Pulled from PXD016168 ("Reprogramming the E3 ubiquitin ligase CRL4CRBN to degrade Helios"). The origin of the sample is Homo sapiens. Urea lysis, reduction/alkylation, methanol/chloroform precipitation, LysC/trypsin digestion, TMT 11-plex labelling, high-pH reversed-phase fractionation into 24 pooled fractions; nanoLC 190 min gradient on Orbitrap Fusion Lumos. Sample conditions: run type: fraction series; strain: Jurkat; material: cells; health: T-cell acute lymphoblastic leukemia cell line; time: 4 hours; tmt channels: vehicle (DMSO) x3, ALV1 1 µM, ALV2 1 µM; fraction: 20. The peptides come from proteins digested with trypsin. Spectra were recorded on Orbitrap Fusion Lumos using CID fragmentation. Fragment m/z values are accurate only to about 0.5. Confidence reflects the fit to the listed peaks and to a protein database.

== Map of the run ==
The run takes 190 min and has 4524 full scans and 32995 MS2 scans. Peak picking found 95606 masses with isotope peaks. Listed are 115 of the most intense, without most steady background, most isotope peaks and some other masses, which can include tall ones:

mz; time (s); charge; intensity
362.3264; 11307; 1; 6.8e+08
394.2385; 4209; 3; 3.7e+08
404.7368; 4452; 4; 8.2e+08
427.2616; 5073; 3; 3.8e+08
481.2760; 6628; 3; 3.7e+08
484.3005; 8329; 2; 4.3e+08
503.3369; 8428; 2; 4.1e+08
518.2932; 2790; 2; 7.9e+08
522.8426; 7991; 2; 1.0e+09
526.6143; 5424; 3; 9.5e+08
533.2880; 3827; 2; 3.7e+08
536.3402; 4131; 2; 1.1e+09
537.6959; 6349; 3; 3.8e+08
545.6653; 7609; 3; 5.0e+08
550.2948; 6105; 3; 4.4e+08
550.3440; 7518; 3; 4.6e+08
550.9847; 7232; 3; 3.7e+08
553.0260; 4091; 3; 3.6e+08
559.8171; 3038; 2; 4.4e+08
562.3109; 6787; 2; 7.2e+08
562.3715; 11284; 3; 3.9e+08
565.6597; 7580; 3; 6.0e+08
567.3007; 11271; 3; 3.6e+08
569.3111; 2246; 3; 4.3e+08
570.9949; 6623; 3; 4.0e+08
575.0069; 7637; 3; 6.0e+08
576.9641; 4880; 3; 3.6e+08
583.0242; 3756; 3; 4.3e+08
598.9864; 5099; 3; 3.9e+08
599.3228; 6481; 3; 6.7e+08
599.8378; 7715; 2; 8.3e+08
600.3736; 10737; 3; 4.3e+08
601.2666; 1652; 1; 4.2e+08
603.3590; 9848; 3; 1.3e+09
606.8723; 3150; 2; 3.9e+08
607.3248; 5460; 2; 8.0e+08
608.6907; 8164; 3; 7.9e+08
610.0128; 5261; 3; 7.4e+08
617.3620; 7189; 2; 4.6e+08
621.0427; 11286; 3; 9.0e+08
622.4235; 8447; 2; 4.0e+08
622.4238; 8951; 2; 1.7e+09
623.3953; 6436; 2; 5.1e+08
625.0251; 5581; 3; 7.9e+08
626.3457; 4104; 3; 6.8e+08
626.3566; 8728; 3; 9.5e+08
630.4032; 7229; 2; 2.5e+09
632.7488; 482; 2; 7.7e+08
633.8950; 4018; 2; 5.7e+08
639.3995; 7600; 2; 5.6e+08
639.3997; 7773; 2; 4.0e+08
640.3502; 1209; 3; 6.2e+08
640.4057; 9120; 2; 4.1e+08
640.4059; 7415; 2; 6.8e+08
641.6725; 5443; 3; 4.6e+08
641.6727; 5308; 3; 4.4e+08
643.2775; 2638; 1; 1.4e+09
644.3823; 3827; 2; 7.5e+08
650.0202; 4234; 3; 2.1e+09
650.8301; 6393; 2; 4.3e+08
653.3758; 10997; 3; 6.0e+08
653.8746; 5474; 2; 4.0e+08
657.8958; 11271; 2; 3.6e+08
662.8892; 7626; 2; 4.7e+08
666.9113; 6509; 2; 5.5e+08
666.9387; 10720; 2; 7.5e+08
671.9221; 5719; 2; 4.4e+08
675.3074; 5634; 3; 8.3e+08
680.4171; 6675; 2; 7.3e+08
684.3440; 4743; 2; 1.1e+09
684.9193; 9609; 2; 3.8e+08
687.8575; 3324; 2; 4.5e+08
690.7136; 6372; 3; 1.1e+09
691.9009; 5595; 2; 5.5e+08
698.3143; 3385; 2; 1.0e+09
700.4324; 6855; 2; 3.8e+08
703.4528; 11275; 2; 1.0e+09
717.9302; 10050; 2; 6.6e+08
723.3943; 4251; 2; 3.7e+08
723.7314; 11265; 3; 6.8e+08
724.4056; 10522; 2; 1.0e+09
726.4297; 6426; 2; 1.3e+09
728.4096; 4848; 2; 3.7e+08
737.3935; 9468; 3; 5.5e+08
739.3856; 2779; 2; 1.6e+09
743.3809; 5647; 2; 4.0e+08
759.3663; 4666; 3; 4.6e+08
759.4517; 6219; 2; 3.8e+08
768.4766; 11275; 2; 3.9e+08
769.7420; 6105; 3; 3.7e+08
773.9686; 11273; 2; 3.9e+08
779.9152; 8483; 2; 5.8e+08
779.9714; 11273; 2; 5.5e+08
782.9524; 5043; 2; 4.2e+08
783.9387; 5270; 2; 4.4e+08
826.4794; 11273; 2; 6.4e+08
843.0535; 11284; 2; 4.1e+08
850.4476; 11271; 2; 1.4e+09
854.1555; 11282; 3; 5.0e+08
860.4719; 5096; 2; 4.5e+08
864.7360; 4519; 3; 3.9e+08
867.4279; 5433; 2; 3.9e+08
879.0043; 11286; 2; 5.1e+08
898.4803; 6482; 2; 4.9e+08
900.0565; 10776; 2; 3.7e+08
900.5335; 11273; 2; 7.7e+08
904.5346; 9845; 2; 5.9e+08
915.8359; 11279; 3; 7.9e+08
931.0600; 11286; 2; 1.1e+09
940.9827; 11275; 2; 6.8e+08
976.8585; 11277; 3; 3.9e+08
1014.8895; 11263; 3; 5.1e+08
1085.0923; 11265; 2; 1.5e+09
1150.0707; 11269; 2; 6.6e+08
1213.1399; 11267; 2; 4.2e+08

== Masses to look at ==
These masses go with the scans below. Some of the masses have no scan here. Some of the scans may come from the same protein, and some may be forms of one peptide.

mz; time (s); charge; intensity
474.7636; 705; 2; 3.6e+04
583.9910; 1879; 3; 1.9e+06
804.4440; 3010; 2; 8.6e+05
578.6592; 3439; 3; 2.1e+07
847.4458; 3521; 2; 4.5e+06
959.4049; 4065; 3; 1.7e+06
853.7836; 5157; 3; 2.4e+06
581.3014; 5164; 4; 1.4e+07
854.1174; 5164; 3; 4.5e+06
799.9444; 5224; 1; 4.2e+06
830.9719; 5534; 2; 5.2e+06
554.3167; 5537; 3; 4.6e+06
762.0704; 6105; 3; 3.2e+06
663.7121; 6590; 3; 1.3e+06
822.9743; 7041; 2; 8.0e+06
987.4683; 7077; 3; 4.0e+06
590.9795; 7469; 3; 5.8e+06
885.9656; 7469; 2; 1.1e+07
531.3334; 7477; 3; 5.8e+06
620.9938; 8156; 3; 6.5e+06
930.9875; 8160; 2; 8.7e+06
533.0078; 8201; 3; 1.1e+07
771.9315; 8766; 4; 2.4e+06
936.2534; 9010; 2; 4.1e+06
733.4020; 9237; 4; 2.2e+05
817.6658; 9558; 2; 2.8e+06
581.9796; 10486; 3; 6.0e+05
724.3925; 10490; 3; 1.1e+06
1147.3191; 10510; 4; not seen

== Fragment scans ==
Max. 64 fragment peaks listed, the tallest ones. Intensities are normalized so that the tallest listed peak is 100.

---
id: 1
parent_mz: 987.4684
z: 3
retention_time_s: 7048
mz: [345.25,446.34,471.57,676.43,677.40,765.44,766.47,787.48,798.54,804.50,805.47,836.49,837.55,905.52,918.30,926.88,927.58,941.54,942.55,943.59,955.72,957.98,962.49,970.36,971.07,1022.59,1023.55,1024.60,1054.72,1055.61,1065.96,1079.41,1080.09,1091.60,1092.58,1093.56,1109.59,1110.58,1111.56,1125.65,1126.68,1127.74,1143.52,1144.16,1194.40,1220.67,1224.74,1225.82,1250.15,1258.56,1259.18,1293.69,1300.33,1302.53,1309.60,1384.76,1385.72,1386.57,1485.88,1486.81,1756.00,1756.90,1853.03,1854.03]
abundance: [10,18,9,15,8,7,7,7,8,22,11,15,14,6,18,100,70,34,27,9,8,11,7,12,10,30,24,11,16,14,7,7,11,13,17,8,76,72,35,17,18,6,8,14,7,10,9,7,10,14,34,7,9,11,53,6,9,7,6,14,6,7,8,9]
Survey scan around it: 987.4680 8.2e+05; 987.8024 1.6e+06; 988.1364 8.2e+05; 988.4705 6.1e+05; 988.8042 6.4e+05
Matches:
- [TMT6plex]-DPYC[Carbamidomethyl]AWSPPTATC[Carbamidomethyl]VALHQTESPSR (prob. 99%)
Fragment ions:
y4	446.34
y6	676.43
y7	804.50
y8	941.54
y8(2+)	471.57
y9	1054.72
y10	1125.65
y11	1224.74
y12	1384.76
y13	1485.88
y17(2+)	926.88
y18(2+)	970.36
b1	345.25
b4	765.44
b5	836.49
b6	1022.59
b7	1109.59
b17(2+)	1079.41
b18(2+)	1143.52
b20(2+)	1258.56
y7-NH3	787.48
b7-H2O	1091.60
b7-NH3	1092.58
y6 isotope	677.40
y7 isotope	805.47
b6 isotope	1023.55
y9 isotope	1055.61
b7-NH3 isotope	1093.56
y11 isotope	1225.82

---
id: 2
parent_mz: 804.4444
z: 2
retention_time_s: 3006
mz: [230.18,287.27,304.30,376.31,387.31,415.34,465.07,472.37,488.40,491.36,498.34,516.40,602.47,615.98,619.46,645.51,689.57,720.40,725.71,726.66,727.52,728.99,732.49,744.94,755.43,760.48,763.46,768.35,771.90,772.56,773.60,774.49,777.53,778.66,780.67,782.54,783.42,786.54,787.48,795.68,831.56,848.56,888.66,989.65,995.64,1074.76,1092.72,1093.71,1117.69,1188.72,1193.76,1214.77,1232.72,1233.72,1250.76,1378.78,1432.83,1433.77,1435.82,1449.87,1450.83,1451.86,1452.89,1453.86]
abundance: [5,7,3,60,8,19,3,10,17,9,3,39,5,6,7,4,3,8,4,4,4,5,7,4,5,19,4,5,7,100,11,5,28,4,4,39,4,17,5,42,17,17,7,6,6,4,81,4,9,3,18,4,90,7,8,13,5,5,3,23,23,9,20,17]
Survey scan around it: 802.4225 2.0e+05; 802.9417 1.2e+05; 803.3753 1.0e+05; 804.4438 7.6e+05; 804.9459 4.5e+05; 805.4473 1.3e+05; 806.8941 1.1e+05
Matches:
- [TMT6plex]-GQTPFAGTQDK[TMT6plex] (prob. 99%)
Fragment ions:
y1	376.31
y2	491.36
y3	619.46
y4	720.40
y5	777.53
y6	848.56
y7	995.64
y8	1092.72
y9	1193.76
b1	287.27
b2	415.34
b3	516.40
b5	760.48
b6	831.56
b7	888.66
b8	989.65
b9	1117.69
b10	1232.72
y3-NH3	602.47
y8-H2O	1074.76
b10-H2O	1214.77
a2	387.31
a3	488.40
a5	732.49
p-H2O(2+)	795.68
y5 isotope	778.66
y8 isotope	1093.71
b10 isotope	1233.72

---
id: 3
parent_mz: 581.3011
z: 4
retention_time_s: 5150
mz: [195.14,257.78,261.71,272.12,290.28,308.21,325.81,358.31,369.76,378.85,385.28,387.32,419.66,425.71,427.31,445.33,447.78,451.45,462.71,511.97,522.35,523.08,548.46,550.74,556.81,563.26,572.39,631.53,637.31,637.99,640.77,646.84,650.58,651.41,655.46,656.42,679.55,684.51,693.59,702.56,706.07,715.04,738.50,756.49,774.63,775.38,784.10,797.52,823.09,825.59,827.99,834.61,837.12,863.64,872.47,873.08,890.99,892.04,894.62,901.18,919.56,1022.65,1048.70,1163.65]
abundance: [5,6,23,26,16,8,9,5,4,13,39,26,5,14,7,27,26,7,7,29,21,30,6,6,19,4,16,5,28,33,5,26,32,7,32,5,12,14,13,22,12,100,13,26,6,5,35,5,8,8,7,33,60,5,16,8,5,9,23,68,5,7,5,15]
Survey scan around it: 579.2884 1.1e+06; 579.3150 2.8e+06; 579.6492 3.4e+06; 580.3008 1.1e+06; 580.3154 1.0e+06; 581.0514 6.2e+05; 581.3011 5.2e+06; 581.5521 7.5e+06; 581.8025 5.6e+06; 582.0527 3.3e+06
Matches:
- [TMT6plex]-QSPLTYEDHGAPFAGHLPR (prob. 99%)
Fragment ions:
y2	272.12
y3	385.28
y4	522.35
y4(2+)	261.71
y5(2+)	290.28
y6(2+)	325.81
y7	797.52
y8	894.62
y8(2+)	447.78
y10	1022.65
y10(2+)	511.97
y11(3+)	387.32
y12(2+)	637.99
y12(3+)	425.71
y13(2+)	702.56
y14(2+)	784.10
y14(3+)	523.08
y15(2+)	834.61
y15(3+)	556.81
y16(2+)	890.99
b1	358.31
b2	445.33
b4	655.46
b5	756.49
b5(2+)	378.85
b6	919.56
b7	1048.70
b8	1163.65
b10(2+)	679.55
b11(2+)	715.04
b13(2+)	837.12
b14(2+)	872.47
b15(2+)	901.18
b16(3+)	646.84
b17(3+)	684.51
y13-H2O(2+)	693.59
y15-H2O(2+)	825.59
b2-H2O	427.31
b5-H2O	738.50
b11-H2O(2+)	706.07
b13-H2O(2+)	827.99
b14-H2O(2+)	863.64
b15-H2O(2+)	892.04
y6 or b9(2+)	650.58
b4 isotope	656.42

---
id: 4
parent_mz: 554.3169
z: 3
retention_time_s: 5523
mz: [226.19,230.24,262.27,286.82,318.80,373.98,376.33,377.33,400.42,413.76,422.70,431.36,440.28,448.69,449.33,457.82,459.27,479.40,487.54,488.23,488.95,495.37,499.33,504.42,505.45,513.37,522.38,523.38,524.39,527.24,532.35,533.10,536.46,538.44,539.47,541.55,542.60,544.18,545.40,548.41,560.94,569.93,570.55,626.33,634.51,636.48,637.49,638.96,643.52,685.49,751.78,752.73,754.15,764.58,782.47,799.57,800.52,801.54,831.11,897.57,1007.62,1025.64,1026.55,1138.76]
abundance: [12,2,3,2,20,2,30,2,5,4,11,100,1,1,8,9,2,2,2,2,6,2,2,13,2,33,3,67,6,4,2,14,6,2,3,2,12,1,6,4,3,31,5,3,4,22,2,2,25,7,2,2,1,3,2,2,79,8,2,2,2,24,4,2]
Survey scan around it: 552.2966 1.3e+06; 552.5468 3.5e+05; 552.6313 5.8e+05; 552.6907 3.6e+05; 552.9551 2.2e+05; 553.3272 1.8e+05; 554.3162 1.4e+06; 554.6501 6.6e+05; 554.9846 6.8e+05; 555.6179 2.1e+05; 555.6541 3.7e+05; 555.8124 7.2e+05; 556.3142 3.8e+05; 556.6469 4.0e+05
Matches:
- [TMT6plex]-AVLGDDPQLM[Oxidation]K[TMT6plex] (prob. 99%)
Fragment ions:
y1	376.33
y2	523.38
y2(2+)	262.27
y3	636.48
y3(2+)	318.80
y4	764.58
y5(2+)	431.36
y6(2+)	488.95
b2	400.42
b4	570.55
b5	685.49
b6	800.52
b7	897.57
b7(2+)	449.33
b8	1025.64
b9	1138.76
b9(2+)	569.93
b10(2+)	643.52
b8-H2O(2+)	504.42
b9-H2O(2+)	560.94
b10-H2O(2+)	634.51
b8(2+) or b3	513.37
p-H2O(3+)	548.41
y1 isotope	377.33
y2 isotope	524.39
y3 isotope	637.49
b6 isotope	801.54
b8 isotope	1026.55

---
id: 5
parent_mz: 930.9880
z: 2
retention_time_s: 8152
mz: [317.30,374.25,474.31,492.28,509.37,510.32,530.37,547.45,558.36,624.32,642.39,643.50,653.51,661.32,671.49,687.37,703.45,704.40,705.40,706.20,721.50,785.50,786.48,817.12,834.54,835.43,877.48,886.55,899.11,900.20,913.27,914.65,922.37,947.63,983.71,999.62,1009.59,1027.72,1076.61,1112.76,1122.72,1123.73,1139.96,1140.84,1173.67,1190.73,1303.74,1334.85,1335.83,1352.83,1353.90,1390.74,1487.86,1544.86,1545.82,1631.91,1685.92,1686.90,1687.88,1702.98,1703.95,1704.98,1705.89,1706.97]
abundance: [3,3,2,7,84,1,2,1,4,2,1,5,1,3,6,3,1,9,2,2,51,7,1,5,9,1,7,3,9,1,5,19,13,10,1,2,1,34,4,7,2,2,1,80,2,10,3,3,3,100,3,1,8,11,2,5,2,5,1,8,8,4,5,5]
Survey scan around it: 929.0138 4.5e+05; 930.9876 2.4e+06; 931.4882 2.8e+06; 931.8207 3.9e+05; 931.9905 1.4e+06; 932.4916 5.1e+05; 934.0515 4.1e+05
Matches:
- [TMT6plex]-SGPSLNELIPDGYNR (prob. 99%)
Fragment ions:
y4	509.37
y5	624.32
y6	721.50
y7	834.54
y8	947.63
y8(2+)	474.31
y9	1076.61
y10	1190.73
y11	1303.74
y13	1487.86
y14	1544.86
b1	317.30
b2	374.25
b4	558.36
b5	671.49
b6	785.50
b7	914.65
b8	1027.72
b9	1140.84
b11	1352.83
b14	1686.90
y4-NH3	492.28
y6-H2O	703.45
y6-NH3	704.40
y10-NH3	1173.67
b5-H2O	653.51
b9-H2O	1122.72
b9-NH3	1123.73
b11-H2O	1334.85
a5	643.50
a7	886.55
a8	999.62
a9	1112.76
p-H2O(2+)	922.37
y4 isotope	510.32
y6-NH3 isotope	705.40
b6 isotope	786.48
y7 isotope	835.43
b11 isotope	1353.90
y14 isotope	1545.82
b14 isotope	1687.88

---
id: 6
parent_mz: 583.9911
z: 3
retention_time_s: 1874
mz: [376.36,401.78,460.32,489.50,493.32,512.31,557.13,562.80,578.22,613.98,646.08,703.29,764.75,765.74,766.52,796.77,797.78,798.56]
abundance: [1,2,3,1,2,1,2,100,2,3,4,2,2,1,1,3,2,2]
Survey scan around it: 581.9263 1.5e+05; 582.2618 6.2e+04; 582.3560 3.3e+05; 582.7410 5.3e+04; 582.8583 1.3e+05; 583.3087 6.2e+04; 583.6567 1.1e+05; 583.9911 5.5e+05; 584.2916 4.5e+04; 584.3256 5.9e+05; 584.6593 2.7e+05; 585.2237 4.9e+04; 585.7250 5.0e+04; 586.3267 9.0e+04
Matches:
- [TMT6plex]-DDSVRPNM[Oxidation]TLK[TMT6plex] (prob. 90%)
Fragment ions:
y9(2+)	646.08
b2	460.32
p-H2O(3+)	578.22

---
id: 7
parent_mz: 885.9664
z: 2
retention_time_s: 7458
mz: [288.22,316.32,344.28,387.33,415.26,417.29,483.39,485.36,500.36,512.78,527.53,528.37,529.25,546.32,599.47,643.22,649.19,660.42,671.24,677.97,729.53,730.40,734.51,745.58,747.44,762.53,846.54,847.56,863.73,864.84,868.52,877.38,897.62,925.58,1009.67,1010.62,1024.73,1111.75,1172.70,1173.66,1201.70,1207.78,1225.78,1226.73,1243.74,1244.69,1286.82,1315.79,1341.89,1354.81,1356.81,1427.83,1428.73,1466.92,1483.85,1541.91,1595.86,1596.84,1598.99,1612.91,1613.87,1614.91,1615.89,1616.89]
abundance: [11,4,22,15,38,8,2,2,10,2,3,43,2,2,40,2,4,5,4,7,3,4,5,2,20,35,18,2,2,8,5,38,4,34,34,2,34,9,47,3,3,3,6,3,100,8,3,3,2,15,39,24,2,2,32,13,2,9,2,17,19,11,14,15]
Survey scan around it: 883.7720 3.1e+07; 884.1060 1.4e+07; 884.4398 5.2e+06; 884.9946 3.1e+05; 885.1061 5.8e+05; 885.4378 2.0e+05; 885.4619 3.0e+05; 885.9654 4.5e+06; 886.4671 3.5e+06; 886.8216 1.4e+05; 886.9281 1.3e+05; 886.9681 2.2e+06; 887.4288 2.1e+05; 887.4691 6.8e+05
Matches:
- [TMT6plex]-NAIAYYVSNEELR (prob. 99%)
Fragment ions:
y2	288.22
y3	417.29
y4	546.32
y5	660.42
y6	747.44
y7	846.54
y8	1009.67
y9	1172.70
y10	1243.74
y11	1356.81
y12	1427.83
b1	344.28
b2	415.26
b3	528.37
b4	599.47
b5	762.53
b6	925.58
b7	1024.73
b8	1111.75
b9	1225.78
b10	1354.81
b11	1483.85
b12	1596.84
y6-H2O	729.53
y6-NH3	730.40
b5-NH3	745.58
b9-H2O	1207.78
b11-NH3	1466.92
a1	316.32
a2	387.33
a3	500.36
a5	734.51
a6	897.62
p-H2O(2+)	877.38
b3 isotope	529.25
y7 isotope	847.56
y8 isotope	1010.62
y9 isotope	1173.66
y10 isotope	1244.69
y12 isotope	1428.73

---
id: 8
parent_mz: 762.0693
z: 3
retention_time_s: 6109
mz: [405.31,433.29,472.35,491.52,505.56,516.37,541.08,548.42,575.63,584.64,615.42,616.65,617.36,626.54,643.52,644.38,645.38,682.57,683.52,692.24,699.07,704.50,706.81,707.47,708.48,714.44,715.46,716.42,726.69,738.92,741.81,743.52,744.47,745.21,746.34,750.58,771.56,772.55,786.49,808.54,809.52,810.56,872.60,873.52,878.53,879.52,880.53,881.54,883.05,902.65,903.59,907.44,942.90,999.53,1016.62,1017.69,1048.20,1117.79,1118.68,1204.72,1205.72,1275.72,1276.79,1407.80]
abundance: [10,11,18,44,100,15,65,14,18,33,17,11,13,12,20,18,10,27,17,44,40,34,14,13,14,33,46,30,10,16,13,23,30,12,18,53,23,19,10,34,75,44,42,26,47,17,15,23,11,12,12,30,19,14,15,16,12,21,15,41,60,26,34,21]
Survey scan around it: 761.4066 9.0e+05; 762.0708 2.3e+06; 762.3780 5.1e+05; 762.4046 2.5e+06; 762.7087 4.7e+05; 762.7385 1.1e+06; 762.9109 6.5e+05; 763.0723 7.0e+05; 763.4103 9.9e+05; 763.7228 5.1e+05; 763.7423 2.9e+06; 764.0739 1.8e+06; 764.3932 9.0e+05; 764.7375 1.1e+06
Matches:
- [TMT6plex]-SQAVQEHASTNMGLEAIIR (prob. 99%)
Fragment ions:
y4	472.35
y6	714.44
y8	902.65
y9	1016.62
y10	1117.79
y11	1204.72
y12	1275.72
y13(2+)	706.81
b3	516.37
b4	615.42
b5	743.52
b6	872.60
b7(2+)	505.56
b8(2+)	541.08
b9(2+)	584.64
b11(2+)	692.24
b15(2+)	907.44
b16(2+)	942.90
y7 or y14(2+)	771.56
b6 isotope	873.52
y10 isotope	1118.68

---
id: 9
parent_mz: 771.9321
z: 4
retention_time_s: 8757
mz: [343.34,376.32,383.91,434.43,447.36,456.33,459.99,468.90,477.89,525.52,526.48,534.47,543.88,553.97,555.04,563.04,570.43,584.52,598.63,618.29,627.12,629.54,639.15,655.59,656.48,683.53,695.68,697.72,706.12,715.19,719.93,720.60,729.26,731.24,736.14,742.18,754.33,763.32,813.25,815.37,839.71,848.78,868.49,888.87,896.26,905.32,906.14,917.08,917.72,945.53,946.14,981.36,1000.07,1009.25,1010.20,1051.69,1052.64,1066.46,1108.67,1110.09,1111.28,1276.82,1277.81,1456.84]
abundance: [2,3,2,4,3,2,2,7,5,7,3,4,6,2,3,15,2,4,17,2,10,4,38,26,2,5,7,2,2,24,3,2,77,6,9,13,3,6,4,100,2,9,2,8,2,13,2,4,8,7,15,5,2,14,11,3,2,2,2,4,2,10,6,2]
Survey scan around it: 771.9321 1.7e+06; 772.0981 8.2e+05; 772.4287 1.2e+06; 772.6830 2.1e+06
Matches:
- [TMT6plex]-AGSLAHTSLGAGGFPAALPAGPAGELHAK[TMT6plex] (prob. 99%)
Fragment ions:
y1	376.32
y2	447.36
y3	584.52
y8	1051.69
y9	1108.67
y9(2+)	555.04
y11	1276.82
y11(2+)	639.15
y15(2+)	815.37
y16(2+)	888.87
y17(2+)	917.08
y18(2+)	945.53
y19(2+)	981.36
b5	629.54
b6(2+)	383.91
b7(2+)	434.43
b9(2+)	534.47
b10(2+)	563.04
b11(2+)	598.63
b12(2+)	627.12
b13(2+)	655.59
b14	1456.84
b14(2+)	729.26
b17(2+)	848.78
b18(2+)	905.32
b14-H2O(2+)	719.93
y8 isotope	1052.64
y11 isotope	1277.81

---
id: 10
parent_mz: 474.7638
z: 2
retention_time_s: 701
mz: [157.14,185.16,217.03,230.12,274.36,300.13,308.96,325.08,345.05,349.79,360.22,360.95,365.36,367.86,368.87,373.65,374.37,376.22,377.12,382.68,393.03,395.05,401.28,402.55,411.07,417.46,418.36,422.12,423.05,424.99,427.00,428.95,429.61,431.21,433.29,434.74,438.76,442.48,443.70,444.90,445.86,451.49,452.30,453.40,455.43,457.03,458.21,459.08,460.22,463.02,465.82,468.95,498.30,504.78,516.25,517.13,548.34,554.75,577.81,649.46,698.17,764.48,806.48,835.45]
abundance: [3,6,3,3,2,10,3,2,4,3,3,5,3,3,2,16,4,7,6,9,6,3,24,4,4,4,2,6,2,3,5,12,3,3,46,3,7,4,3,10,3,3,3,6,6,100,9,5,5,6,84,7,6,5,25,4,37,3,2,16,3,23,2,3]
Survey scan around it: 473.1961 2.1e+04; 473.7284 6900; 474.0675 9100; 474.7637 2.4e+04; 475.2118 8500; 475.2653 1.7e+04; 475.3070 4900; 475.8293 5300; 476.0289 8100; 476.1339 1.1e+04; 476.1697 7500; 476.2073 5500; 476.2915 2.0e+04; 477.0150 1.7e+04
Matches:
- [Acetyl]-ASVTDGK[TMT6plex] (prob. 99%)
Fragment ions:
y1	376.22
y2	433.29
y3	548.34
y4	649.46
y6	835.45
b3	300.13
b4	401.28
b5	516.25
b5-H2O	498.30
p-H2O(2+)	465.82
b5 isotope	517.13

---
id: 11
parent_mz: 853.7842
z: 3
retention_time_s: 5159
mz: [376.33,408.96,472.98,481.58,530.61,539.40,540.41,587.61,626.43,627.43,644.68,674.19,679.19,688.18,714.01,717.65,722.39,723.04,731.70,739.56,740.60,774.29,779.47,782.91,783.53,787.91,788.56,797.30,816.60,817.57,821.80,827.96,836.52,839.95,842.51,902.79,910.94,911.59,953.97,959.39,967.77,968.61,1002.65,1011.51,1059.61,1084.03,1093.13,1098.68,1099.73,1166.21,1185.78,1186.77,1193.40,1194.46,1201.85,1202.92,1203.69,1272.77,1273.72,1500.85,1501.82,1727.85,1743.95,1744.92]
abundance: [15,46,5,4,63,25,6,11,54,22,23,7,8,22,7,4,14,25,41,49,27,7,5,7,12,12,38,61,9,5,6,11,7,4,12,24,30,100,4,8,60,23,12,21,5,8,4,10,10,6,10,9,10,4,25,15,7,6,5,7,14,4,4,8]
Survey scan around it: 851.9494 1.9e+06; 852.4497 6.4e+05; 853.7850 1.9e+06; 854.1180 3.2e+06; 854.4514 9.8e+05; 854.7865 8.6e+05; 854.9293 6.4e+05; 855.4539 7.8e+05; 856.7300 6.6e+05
Matches:
- [TMT6plex]-K[TMT6plex]NDQDNNSSMIDISYK[TMT6plex] (prob. 99%)
Fragment ions:
y1	376.33
y2	539.40
y3	626.43
y4	739.56
y7	1098.68
y8	1185.78
y9	1272.77
y11	1500.85
y13	1743.95
b3	816.60
b3(2+)	408.96
b4(2+)	472.98
b5	1059.61
b5(2+)	530.61
b7(2+)	644.68
b8(2+)	688.18
b9(2+)	731.70
b10(2+)	797.30
b12(2+)	910.94
b13(2+)	967.77
y5-H2O	836.52
b10-H2O(2+)	787.91
a3	788.56
b6(2+) or b1	587.61
b9-H2O(2+) or y4-NH3	722.39
b15-NH3(2+) or b15-H2O(2+)	1084.03
y2 isotope	540.41
y3 isotope	627.43
y4 isotope	740.60
b3 isotope	817.57
y8 isotope	1186.77
y9 isotope	1273.72

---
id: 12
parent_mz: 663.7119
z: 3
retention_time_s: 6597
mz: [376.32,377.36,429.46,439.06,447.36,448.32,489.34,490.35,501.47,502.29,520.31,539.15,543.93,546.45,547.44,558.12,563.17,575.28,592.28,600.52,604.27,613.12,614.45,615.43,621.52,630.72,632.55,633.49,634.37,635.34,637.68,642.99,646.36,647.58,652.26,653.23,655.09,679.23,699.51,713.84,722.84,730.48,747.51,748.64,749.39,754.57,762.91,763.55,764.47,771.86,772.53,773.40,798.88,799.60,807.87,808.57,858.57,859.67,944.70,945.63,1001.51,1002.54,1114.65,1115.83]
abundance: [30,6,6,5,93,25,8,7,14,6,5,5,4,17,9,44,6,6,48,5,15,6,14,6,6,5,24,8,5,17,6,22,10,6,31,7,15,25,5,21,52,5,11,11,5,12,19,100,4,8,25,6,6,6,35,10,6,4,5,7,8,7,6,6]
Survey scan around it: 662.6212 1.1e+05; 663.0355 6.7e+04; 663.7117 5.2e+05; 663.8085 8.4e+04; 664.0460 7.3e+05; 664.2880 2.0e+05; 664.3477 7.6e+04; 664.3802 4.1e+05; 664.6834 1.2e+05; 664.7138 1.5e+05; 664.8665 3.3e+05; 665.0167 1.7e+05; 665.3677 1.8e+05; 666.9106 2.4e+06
Matches:
- [TMT6plex]-QMPLSSAGLQNSVAK[TMT6plex] (prob. 99%)
Fragment ions:
y1	376.32
y2	447.36
y3	546.45
y5	747.51
y11(2+)	646.36
b2	489.34
b4	699.51
b7	944.70
b8	1001.51
b8(2+)	501.47
b9	1114.65
b9(2+)	558.12
b11(2+)	679.23
b12(2+)	722.84
b13(2+)	771.86
b14(2+)	807.87
y5-NH3	730.48
y6-NH3	858.57
b13-H2O(2+)	762.91
y1 isotope	377.36
y2 isotope	448.32

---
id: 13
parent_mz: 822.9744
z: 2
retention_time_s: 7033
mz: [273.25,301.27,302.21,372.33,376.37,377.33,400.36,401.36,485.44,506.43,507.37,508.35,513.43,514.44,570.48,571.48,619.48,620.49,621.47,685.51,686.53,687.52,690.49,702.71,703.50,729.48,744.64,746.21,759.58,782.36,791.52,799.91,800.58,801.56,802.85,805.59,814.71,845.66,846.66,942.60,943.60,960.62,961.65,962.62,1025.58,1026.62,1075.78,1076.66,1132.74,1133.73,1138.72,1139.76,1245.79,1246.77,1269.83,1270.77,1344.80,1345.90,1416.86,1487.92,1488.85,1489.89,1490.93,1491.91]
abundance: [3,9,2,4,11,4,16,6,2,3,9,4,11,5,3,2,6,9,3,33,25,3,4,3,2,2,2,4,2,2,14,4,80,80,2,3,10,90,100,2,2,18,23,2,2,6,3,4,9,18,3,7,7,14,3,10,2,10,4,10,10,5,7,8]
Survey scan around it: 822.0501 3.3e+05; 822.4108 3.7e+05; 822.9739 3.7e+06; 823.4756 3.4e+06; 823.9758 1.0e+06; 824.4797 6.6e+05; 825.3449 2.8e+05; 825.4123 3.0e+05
Compared with scan 4, this peptide measures about 15.99 Da lighter. Shared peaks include scan 4's b2, b4, b5, b6, b8, b9 and y1. Moved by the same mass: scan 4's y2 to 507.37, y3 to 620.49.
Matches:
- [TMT6plex]-AVLGDDPQLMK[TMT6plex] (prob. 99%)
Fragment ions:
y1	376.37
y2	507.37
y3	620.49
y5	845.66
y6	960.62
y7	1075.78
y8	1132.74
y9	1245.79
y10	1344.80
b1	301.27
b2	400.36
b3	513.43
b4	570.48
b5	685.51
b6	800.58
b8	1025.58
b9	1138.72
b10	1269.83
y6-H2O	942.60
y6-NH3	943.60
a1	273.25
a2	372.33
a3	485.44
y3 isotope	621.47

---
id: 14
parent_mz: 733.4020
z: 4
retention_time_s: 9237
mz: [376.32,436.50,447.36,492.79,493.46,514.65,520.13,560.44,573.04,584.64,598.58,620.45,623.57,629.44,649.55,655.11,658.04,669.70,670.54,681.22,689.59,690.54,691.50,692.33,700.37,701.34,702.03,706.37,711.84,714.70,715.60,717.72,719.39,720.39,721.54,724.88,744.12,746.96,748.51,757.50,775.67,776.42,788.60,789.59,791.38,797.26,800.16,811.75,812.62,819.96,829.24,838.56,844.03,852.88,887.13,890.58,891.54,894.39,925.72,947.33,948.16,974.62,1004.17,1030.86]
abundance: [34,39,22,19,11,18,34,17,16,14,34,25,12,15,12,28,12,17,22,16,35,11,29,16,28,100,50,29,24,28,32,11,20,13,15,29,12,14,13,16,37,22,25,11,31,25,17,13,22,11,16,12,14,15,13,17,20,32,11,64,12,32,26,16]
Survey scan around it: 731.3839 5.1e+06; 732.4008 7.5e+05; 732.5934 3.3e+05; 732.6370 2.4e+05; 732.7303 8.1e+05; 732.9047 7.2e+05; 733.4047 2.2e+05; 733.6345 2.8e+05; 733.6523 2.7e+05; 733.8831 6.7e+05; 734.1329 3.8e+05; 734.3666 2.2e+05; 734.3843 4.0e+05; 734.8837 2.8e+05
Matches:
- [TMT6plex]-FQHPSTMHILQPMDIHVELAK[TMT6plex] (prob. 90%)
Fragment ions:
y1	376.32
y2	447.36
y3	560.44
y4	689.59
y5	788.60
y6	925.72
y7(2+)	520.13
y10(2+)	691.50
b8(2+)	598.58
b9(2+)	655.11
b11(2+)	775.67
b14(2+)	947.33
b18(3+)	791.38
y4 isotope	690.54
y5 isotope	789.59

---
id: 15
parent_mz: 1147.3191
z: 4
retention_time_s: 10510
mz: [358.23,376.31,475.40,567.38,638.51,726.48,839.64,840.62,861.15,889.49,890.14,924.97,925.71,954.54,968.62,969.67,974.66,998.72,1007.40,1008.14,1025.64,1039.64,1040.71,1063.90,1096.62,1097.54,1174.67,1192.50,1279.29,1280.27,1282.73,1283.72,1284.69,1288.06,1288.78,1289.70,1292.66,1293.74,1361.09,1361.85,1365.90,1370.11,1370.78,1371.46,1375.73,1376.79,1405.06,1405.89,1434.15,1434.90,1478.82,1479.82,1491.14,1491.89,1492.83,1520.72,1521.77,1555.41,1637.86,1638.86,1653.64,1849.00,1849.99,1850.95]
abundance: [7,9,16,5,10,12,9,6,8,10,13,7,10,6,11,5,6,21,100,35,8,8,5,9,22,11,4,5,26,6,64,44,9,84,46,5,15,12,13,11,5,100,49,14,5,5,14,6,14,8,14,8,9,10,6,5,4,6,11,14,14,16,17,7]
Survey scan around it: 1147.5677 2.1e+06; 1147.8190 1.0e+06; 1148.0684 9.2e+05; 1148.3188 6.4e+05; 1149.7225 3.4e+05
Matches:
- [TMT6plex]-QPPGSEEAAGEPVQNGAPEEEQLPPESSYSLLAENSYVK[TMT6plex] (prob. 99%)
Fragment ions:
y1	376.31
y2	475.40
y3	638.51
y5	839.64
y6	968.62
y7	1039.64
y16(2+)	1007.40
y17(2+)	1063.90
y19(2+)	1192.50
y22(2+)	1370.11
y24(2+)	1434.15
y25(2+)	1491.14
b1	358.23
b7	954.54
b8	1025.64
b9	1096.62
b11	1282.73
b13	1478.82
b15(2+)	861.15
b16(2+)	889.49
b17	1849.00
b17(2+)	924.97
b23(2+)	1288.06
b25-H2O(2+)	1375.73
y5 isotope	840.62
y6 isotope	969.67
y7 isotope	1040.71
b9 isotope	1097.54
b11 isotope	1283.72
b13 isotope	1479.82
b17 isotope	1849.99

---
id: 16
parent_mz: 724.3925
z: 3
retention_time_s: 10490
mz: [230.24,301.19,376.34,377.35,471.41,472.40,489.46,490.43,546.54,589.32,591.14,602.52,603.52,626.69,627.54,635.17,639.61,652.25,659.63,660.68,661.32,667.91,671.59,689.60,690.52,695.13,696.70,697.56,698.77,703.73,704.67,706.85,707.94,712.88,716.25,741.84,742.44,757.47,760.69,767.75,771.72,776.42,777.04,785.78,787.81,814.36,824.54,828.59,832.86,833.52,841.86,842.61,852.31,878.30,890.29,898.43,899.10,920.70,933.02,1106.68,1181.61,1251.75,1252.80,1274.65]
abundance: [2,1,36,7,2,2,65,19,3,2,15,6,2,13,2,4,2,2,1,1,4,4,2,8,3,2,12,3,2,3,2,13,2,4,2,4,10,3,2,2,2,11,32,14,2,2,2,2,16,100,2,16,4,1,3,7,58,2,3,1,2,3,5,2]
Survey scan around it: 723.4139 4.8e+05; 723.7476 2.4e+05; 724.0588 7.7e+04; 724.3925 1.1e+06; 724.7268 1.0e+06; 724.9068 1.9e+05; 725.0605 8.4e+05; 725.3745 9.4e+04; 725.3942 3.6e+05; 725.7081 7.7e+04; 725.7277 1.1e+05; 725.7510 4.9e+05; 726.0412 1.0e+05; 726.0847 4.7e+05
Matches:
- [TMT6plex]-LAFDM[Oxidation]ATNAAC[Carbamidomethyl]ASLLK[TMT6plex] (prob. 99%)
Fragment ions:
y1	376.34
y2	489.46
y3	602.52
y4	689.60
y5	760.69
y10(2+)	639.61
b9(2+)	591.14
b10	1251.75
b10(2+)	626.69
b12(2+)	741.84
b13(2+)	785.78
b15(2+)	898.43
y2-H2O	471.41
y4-H2O	671.59
b8-H2O(2+)	546.54
b13-H2O(2+)	776.42
b14-H2O(2+)	832.86
y1 isotope	377.35
y2 isotope	490.43
y3 isotope	603.52
y4 isotope	690.52

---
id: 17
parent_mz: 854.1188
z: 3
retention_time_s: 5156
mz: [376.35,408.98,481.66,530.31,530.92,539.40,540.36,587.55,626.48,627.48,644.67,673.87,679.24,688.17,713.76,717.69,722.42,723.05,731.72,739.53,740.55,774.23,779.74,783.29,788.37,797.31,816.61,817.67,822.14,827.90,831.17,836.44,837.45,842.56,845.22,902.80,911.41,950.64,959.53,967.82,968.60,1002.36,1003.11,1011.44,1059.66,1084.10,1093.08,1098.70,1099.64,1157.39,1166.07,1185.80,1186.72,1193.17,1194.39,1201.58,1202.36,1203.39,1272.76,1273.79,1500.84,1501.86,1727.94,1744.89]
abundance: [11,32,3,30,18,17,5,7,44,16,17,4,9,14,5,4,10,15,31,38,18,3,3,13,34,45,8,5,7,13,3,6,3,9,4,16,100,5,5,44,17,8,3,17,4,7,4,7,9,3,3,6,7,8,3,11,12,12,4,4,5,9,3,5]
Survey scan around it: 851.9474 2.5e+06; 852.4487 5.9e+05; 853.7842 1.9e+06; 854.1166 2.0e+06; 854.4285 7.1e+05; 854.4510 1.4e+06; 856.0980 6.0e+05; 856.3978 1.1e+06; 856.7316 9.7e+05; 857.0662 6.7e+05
Matches:
- [TMT6plex]-K[TMT6plex]NDQDNN[Deamidated]SSMIDISYK[TMT6plex] (prob. 35%)
- [TMT6plex]-K[TMT6plex]NDQDN[Deamidated]NSSMIDISYK[TMT6plex] (prob. 30%)
- [TMT6plex]-K[TMT6plex]NDQDNNSSMIDISYK[TMT6plex] isolated at M+1 (prob. 15%)
The 1 Da shift has two readings: isotope or deamidation.
Fragment ions, taking the likeliest candidate:
y1	376.35
y2	539.40
y3	626.48
y4	739.53
y7	1098.70
y8	1185.80
y9	1272.76
y11	1501.86
y13	1744.89
b3	816.61
b3(2+)	408.98
b5	1059.66
b5(2+)	530.31
b8(2+)	688.17
b9(2+)	731.72
b10(2+)	797.31
b12(2+)	911.41
b14(2+)	1011.44
b15(2+)	1093.08
y4-NH3	722.42
y5-H2O	836.44
y6-NH3	950.64
y13-NH3	1727.94
b9-H2O(2+)	723.05
b15-H2O(2+)	1084.10
b10-H2O(2+) or a3	788.37
b12-H2O(2+) or b12-NH3(2+)	902.80
y6 or b13(2+)	967.82
y2 isotope	540.36
y3 isotope	627.48
y4 isotope	740.55
y5-H2O isotope	837.45
y9 isotope	1273.79

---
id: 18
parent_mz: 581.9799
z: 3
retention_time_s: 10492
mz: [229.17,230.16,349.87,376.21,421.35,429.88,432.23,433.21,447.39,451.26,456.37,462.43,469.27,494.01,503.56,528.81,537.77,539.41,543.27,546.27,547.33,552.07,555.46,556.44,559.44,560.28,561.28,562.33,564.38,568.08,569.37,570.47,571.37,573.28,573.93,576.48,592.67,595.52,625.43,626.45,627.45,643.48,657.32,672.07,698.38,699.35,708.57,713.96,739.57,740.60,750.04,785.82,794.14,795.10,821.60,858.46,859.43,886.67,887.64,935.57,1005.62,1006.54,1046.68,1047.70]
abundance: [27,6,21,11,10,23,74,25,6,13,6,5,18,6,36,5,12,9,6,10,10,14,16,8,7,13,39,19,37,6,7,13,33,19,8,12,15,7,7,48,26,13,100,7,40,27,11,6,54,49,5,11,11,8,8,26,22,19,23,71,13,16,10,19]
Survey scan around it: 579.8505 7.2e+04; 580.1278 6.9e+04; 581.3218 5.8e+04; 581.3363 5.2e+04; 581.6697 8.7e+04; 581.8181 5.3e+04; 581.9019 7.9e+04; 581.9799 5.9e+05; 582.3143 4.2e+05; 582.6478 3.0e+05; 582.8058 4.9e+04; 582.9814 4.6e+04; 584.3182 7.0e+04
Matches:
- [TMT6plex]-VLLALFC[Carbamidomethyl]HEPC[Carbamidomethyl]R (prob. 99%)
Fragment ions:
y3	432.23
y4	561.28
y5	698.38
y5(2+)	349.87
y6	858.46
y6(2+)	429.88
y7(2+)	503.56
y9(2+)	595.52
y11(2+)	708.57
b3	555.46
b4	626.45
b5	739.57
b6	886.67
b7	1046.68
b8(2+)	592.67
b9(2+)	657.32
y4-H2O	543.27
y3 isotope	433.21
b3 isotope	556.44
y4 isotope	562.33
b4 isotope	627.45

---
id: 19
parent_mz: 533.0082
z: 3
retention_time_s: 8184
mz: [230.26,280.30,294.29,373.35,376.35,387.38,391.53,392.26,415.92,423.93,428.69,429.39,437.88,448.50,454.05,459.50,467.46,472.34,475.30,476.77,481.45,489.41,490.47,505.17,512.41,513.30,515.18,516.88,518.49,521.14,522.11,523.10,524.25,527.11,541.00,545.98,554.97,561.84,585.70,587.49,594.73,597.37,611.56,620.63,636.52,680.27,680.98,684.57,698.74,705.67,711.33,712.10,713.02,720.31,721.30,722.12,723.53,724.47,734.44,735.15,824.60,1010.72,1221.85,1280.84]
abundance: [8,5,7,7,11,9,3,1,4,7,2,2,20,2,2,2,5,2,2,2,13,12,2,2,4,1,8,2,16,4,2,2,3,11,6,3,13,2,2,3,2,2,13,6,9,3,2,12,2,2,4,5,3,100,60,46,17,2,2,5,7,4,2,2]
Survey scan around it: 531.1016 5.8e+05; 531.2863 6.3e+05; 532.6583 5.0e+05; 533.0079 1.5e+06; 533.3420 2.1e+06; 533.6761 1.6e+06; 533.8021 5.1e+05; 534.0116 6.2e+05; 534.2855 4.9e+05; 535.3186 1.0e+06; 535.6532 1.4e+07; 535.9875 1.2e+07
Matches:
- [TMT6plex]-K[TMT6plex]WTSFLK[TMT6plex] (prob. 99%)
Fragment ions:
y1	376.35
y2	489.41
y3	636.52
y4	723.53
y5	824.60
y6	1010.72
b1	587.49
b1(2+)	294.29
b2(2+)	387.38
b3(2+)	437.88
b4(2+)	481.45
b5(2+)	554.97
b6	1221.85
b6(2+)	611.56
b5-H2O(2+)	545.98
p-H2O(3+)	527.11
y2 isotope	490.47
y4 isotope	724.47

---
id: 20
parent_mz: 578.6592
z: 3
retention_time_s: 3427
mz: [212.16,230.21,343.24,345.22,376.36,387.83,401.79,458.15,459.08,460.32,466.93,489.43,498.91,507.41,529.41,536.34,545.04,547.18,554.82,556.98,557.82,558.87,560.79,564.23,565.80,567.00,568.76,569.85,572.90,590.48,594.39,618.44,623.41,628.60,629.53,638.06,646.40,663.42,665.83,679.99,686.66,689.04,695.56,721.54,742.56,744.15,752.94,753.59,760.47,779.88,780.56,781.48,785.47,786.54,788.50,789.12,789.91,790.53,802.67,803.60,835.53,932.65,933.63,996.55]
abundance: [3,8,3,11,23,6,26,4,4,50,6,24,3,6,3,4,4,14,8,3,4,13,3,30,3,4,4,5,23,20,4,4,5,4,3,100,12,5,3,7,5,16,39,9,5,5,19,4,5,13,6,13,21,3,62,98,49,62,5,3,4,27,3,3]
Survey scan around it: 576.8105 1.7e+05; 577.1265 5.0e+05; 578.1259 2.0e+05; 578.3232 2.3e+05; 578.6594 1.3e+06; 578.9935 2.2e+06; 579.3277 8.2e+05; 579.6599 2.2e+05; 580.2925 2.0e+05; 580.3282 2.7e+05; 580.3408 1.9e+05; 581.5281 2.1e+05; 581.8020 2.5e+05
Matches:
- [TMT6plex]-DDSVRPNMTLK[TMT6plex] (prob. 99%)
Fragment ions:
y1	376.36
y2	489.43
y3	590.48
y4	721.54
y5	835.53
y6	932.65
y6(2+)	466.93
y7(2+)	545.04
y8(2+)	594.39
y9(2+)	638.06
y10(2+)	695.56
b1	345.22
b2	460.32
b3	547.18
b4	646.40
b5(2+)	401.79
b7(2+)	507.41
b9(2+)	623.41
b10(2+)	679.99
b5-NH3	785.47
b7-NH3	996.55
a4	618.44
b5-NH3 isotope	786.54
y6 isotope	933.63

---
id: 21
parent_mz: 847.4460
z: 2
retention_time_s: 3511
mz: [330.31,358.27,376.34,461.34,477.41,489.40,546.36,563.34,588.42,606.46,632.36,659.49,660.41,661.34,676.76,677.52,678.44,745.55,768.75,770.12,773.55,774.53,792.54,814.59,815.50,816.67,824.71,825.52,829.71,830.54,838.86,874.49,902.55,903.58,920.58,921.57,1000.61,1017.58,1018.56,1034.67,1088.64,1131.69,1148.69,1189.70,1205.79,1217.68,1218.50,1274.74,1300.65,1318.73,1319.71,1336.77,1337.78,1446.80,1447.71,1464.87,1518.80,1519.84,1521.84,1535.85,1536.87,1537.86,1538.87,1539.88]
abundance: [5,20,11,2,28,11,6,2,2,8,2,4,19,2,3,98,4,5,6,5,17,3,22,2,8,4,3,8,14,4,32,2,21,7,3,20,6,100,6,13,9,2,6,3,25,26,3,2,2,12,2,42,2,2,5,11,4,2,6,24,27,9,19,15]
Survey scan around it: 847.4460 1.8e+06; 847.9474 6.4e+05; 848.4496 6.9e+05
Matches:
- [TMT6plex]-QMGNLEDAETK[TMT6plex] (prob. 99%)
Fragment ions:
y1	376.34
y2	477.41
y3	606.46
y4	677.52
y5	792.54
y6	921.57
y7	1034.67
y8	1148.69
y9	1205.79
y10	1336.77
b1	358.27
b2	489.40
b3	546.36
b4	660.41
b5	773.55
b6	902.55
b7	1017.58
b8	1088.64
b9	1217.68
b10	1318.73
y3-H2O	588.42
y4-H2O	659.49
y8-NH3	1131.69
b7-NH3	1000.61
b10-H2O	1300.65
a1	330.31
a4	632.36
a5	745.55
a6	874.49
a9	1189.70
p-H2O(2+)	838.86
b4 isotope	661.34
y4 isotope	678.44
b7 isotope	1018.56
b9 isotope	1218.50
y10 isotope	1337.78

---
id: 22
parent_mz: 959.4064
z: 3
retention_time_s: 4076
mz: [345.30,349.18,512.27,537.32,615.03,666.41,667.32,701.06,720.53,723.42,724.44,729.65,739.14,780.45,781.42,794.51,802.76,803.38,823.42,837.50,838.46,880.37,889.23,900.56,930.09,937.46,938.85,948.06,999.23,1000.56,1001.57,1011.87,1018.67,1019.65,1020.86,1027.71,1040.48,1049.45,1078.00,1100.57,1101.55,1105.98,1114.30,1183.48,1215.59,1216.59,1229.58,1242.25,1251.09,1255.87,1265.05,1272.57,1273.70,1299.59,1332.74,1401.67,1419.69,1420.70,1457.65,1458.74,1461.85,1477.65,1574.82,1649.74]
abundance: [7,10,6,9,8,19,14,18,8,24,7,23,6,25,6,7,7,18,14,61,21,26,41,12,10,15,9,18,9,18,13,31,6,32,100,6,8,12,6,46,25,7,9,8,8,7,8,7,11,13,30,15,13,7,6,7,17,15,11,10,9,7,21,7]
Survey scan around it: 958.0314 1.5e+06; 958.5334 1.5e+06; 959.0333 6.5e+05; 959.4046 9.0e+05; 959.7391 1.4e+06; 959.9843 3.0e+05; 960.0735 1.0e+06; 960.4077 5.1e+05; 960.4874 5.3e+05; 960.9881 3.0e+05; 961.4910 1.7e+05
Matches:
- [TMT6plex]-GSYGGGDGGYN[Deamidated]GFGGDGGNYGGGPGYSSR (prob. 90%)
Fragment ions:
y3	349.18
y4	512.27
y6	666.41
y7	723.42
y8	780.45
y9	837.50
y10	1000.56
y13(2+)	615.03
y15(2+)	701.06
y16	1457.65
y16(2+)	729.65
y19(2+)	889.23
y21(2+)	999.23
y22(2+)	1027.71
b3	537.32
b7	823.42
b9	937.46
b10	1100.57
b11	1215.59
b12	1272.57
b13	1419.69
b14(2+)	739.14
b19(2+)	938.85
b20(2+)	1020.86
b23(2+)	1105.98
y16-H2O(2+)	720.53
y22-H2O(2+)	1018.67
b13-H2O	1401.67
b19-H2O(2+)	930.09
b20-H2O(2+)	1011.87
b26-H2O(2+)	1255.87
y7 isotope	724.44
y8 isotope	781.42
y9 isotope	838.46
y10 isotope	1001.57
b10 isotope	1101.55
b11 isotope	1216.59
b12 isotope	1273.70
b13 isotope	1420.70

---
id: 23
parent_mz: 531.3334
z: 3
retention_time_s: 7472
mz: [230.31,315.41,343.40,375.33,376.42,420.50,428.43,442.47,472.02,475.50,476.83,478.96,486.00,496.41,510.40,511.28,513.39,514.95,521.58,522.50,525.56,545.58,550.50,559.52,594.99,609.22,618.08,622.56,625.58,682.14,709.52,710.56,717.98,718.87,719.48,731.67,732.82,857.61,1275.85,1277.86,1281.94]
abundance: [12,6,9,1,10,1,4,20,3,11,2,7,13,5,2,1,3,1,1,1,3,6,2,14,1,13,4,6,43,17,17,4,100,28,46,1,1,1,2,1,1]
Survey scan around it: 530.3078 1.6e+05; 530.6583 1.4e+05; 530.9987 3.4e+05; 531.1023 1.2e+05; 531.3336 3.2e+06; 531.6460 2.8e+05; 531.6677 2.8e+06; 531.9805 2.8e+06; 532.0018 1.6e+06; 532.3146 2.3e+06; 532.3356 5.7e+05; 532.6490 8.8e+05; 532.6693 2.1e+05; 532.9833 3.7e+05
Matches: no peptide assigned

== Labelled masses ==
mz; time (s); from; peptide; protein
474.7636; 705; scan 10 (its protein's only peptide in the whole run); [Acetyl]-ASVTDGK[TMT6plex]; RAB3B (rests on one peptide)
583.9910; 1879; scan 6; [TMT6plex]-DDSVRPNM[Oxidation]TLK[TMT6plex]; VPS13C
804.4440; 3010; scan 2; [TMT6plex]-GQTPFAGTQDK[TMT6plex]; KMT2D
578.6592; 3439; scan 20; [TMT6plex]-DDSVRPNMTLK[TMT6plex]; VPS13C
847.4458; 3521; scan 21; [TMT6plex]-QMGNLEDAETK[TMT6plex]; AHCTF1
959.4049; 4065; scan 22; [TMT6plex]-GSYGGGDGGYN[Deamidated]GFGGDGGNYGGGPGYSSR; HNRNPA3
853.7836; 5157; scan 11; [TMT6plex]-K[TMT6plex]NDQDNNSSMIDISYK[TMT6plex]; VPS13C
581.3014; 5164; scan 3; [TMT6plex]-QSPLTYEDHGAPFAGHLPR; NCOR2
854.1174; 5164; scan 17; [TMT6plex]-K[TMT6plex]NDQDNN[Deamidated]SSMIDISYK[TMT6plex] (uncertain); VPS13C
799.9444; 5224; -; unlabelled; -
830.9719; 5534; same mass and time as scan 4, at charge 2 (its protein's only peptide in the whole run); [TMT6plex]-AVLGDDPQLM[Oxidation]K[TMT6plex]; TAF6L (rests on one peptide)
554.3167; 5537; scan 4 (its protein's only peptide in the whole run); [TMT6plex]-AVLGDDPQLM[Oxidation]K[TMT6plex]; TAF6L (rests on one peptide)
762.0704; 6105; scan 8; [TMT6plex]-SQAVQEHASTNMGLEAIIR; NCOR2
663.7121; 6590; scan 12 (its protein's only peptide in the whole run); [TMT6plex]-QMPLSSAGLQNSVAK[TMT6plex]; MAP7D3 (rests on one peptide)
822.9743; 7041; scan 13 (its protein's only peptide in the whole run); [TMT6plex]-AVLGDDPQLMK[TMT6plex]; TAF6L (rests on one peptide)
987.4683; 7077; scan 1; [TMT6plex]-DPYC[Carbamidomethyl]AWSPPTATC[Carbamidomethyl]VALHQTESPSR; SEMA4D
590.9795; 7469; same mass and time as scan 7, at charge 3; [TMT6plex]-NAIAYYVSNEELR; EEF1G
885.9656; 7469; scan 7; [TMT6plex]-NAIAYYVSNEELR; EEF1G
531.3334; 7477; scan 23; unlabelled; -
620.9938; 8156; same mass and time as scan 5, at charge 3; [TMT6plex]-SGPSLNELIPDGYNR; AHCTF1
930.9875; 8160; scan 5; [TMT6plex]-SGPSLNELIPDGYNR; AHCTF1
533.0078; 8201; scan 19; [TMT6plex]-K[TMT6plex]WTSFLK[TMT6plex]; SEMA4D (or a close relative)
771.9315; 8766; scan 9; [TMT6plex]-AGSLAHTSLGAGGFPAALPAGPAGELHAK[TMT6plex]; KMT2D
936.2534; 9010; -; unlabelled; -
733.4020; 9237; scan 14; [TMT6plex]-FQHPSTMHILQPMDIHVELAK[TMT6plex]; VPS13C
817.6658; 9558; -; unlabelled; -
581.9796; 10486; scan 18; [TMT6plex]-VLLALFC[Carbamidomethyl]HEPC[Carbamidomethyl]R; TRIM28
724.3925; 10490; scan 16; [TMT6plex]-LAFDM[Oxidation]ATNAAC[Carbamidomethyl]ASLLK[TMT6plex]; OSTF1
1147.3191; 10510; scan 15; [TMT6plex]-QPPGSEEAAGEPVQNGAPEEEQLPPESSYSLLAENSYVK[TMT6plex]; AP3D1

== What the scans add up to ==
- Scans 1 and 19: 2 peptides of Semaphorin-4D (SEMA4D, Q92854). These scans cover residues 270-276 and 517-540 of its 862 residues. 1 of the peptides could also come from a close relative.
- Scans 2 and 9: 2 peptides of Histone-lysine N-methyltransferase 2D (KMT2D, O14686). These scans cover residues 2481-2509 and 2735-2745 of its 5537 residues.
- Scans 3 and 8: 2 peptides of Nuclear receptor corepressor 2 (NCOR2, Q9Y618). These scans cover residues 1538-1556 and 2326-2344 of its 2514 residues.
- Scans 5 and 21: 2 peptides of Protein ELYS (AHCTF1, Q8WYP5). These scans cover residues 506-520 and 1376-1386 of its 2266 residues.
- Scans 6, 11, 14, 17 and 20: 3 peptides of Intermembrane lipid transfer protein VPS13C (VPS13C, Q709C8). These scans cover residues 772-792, 2018-2033 and 2096-2106 of its 3753 residues.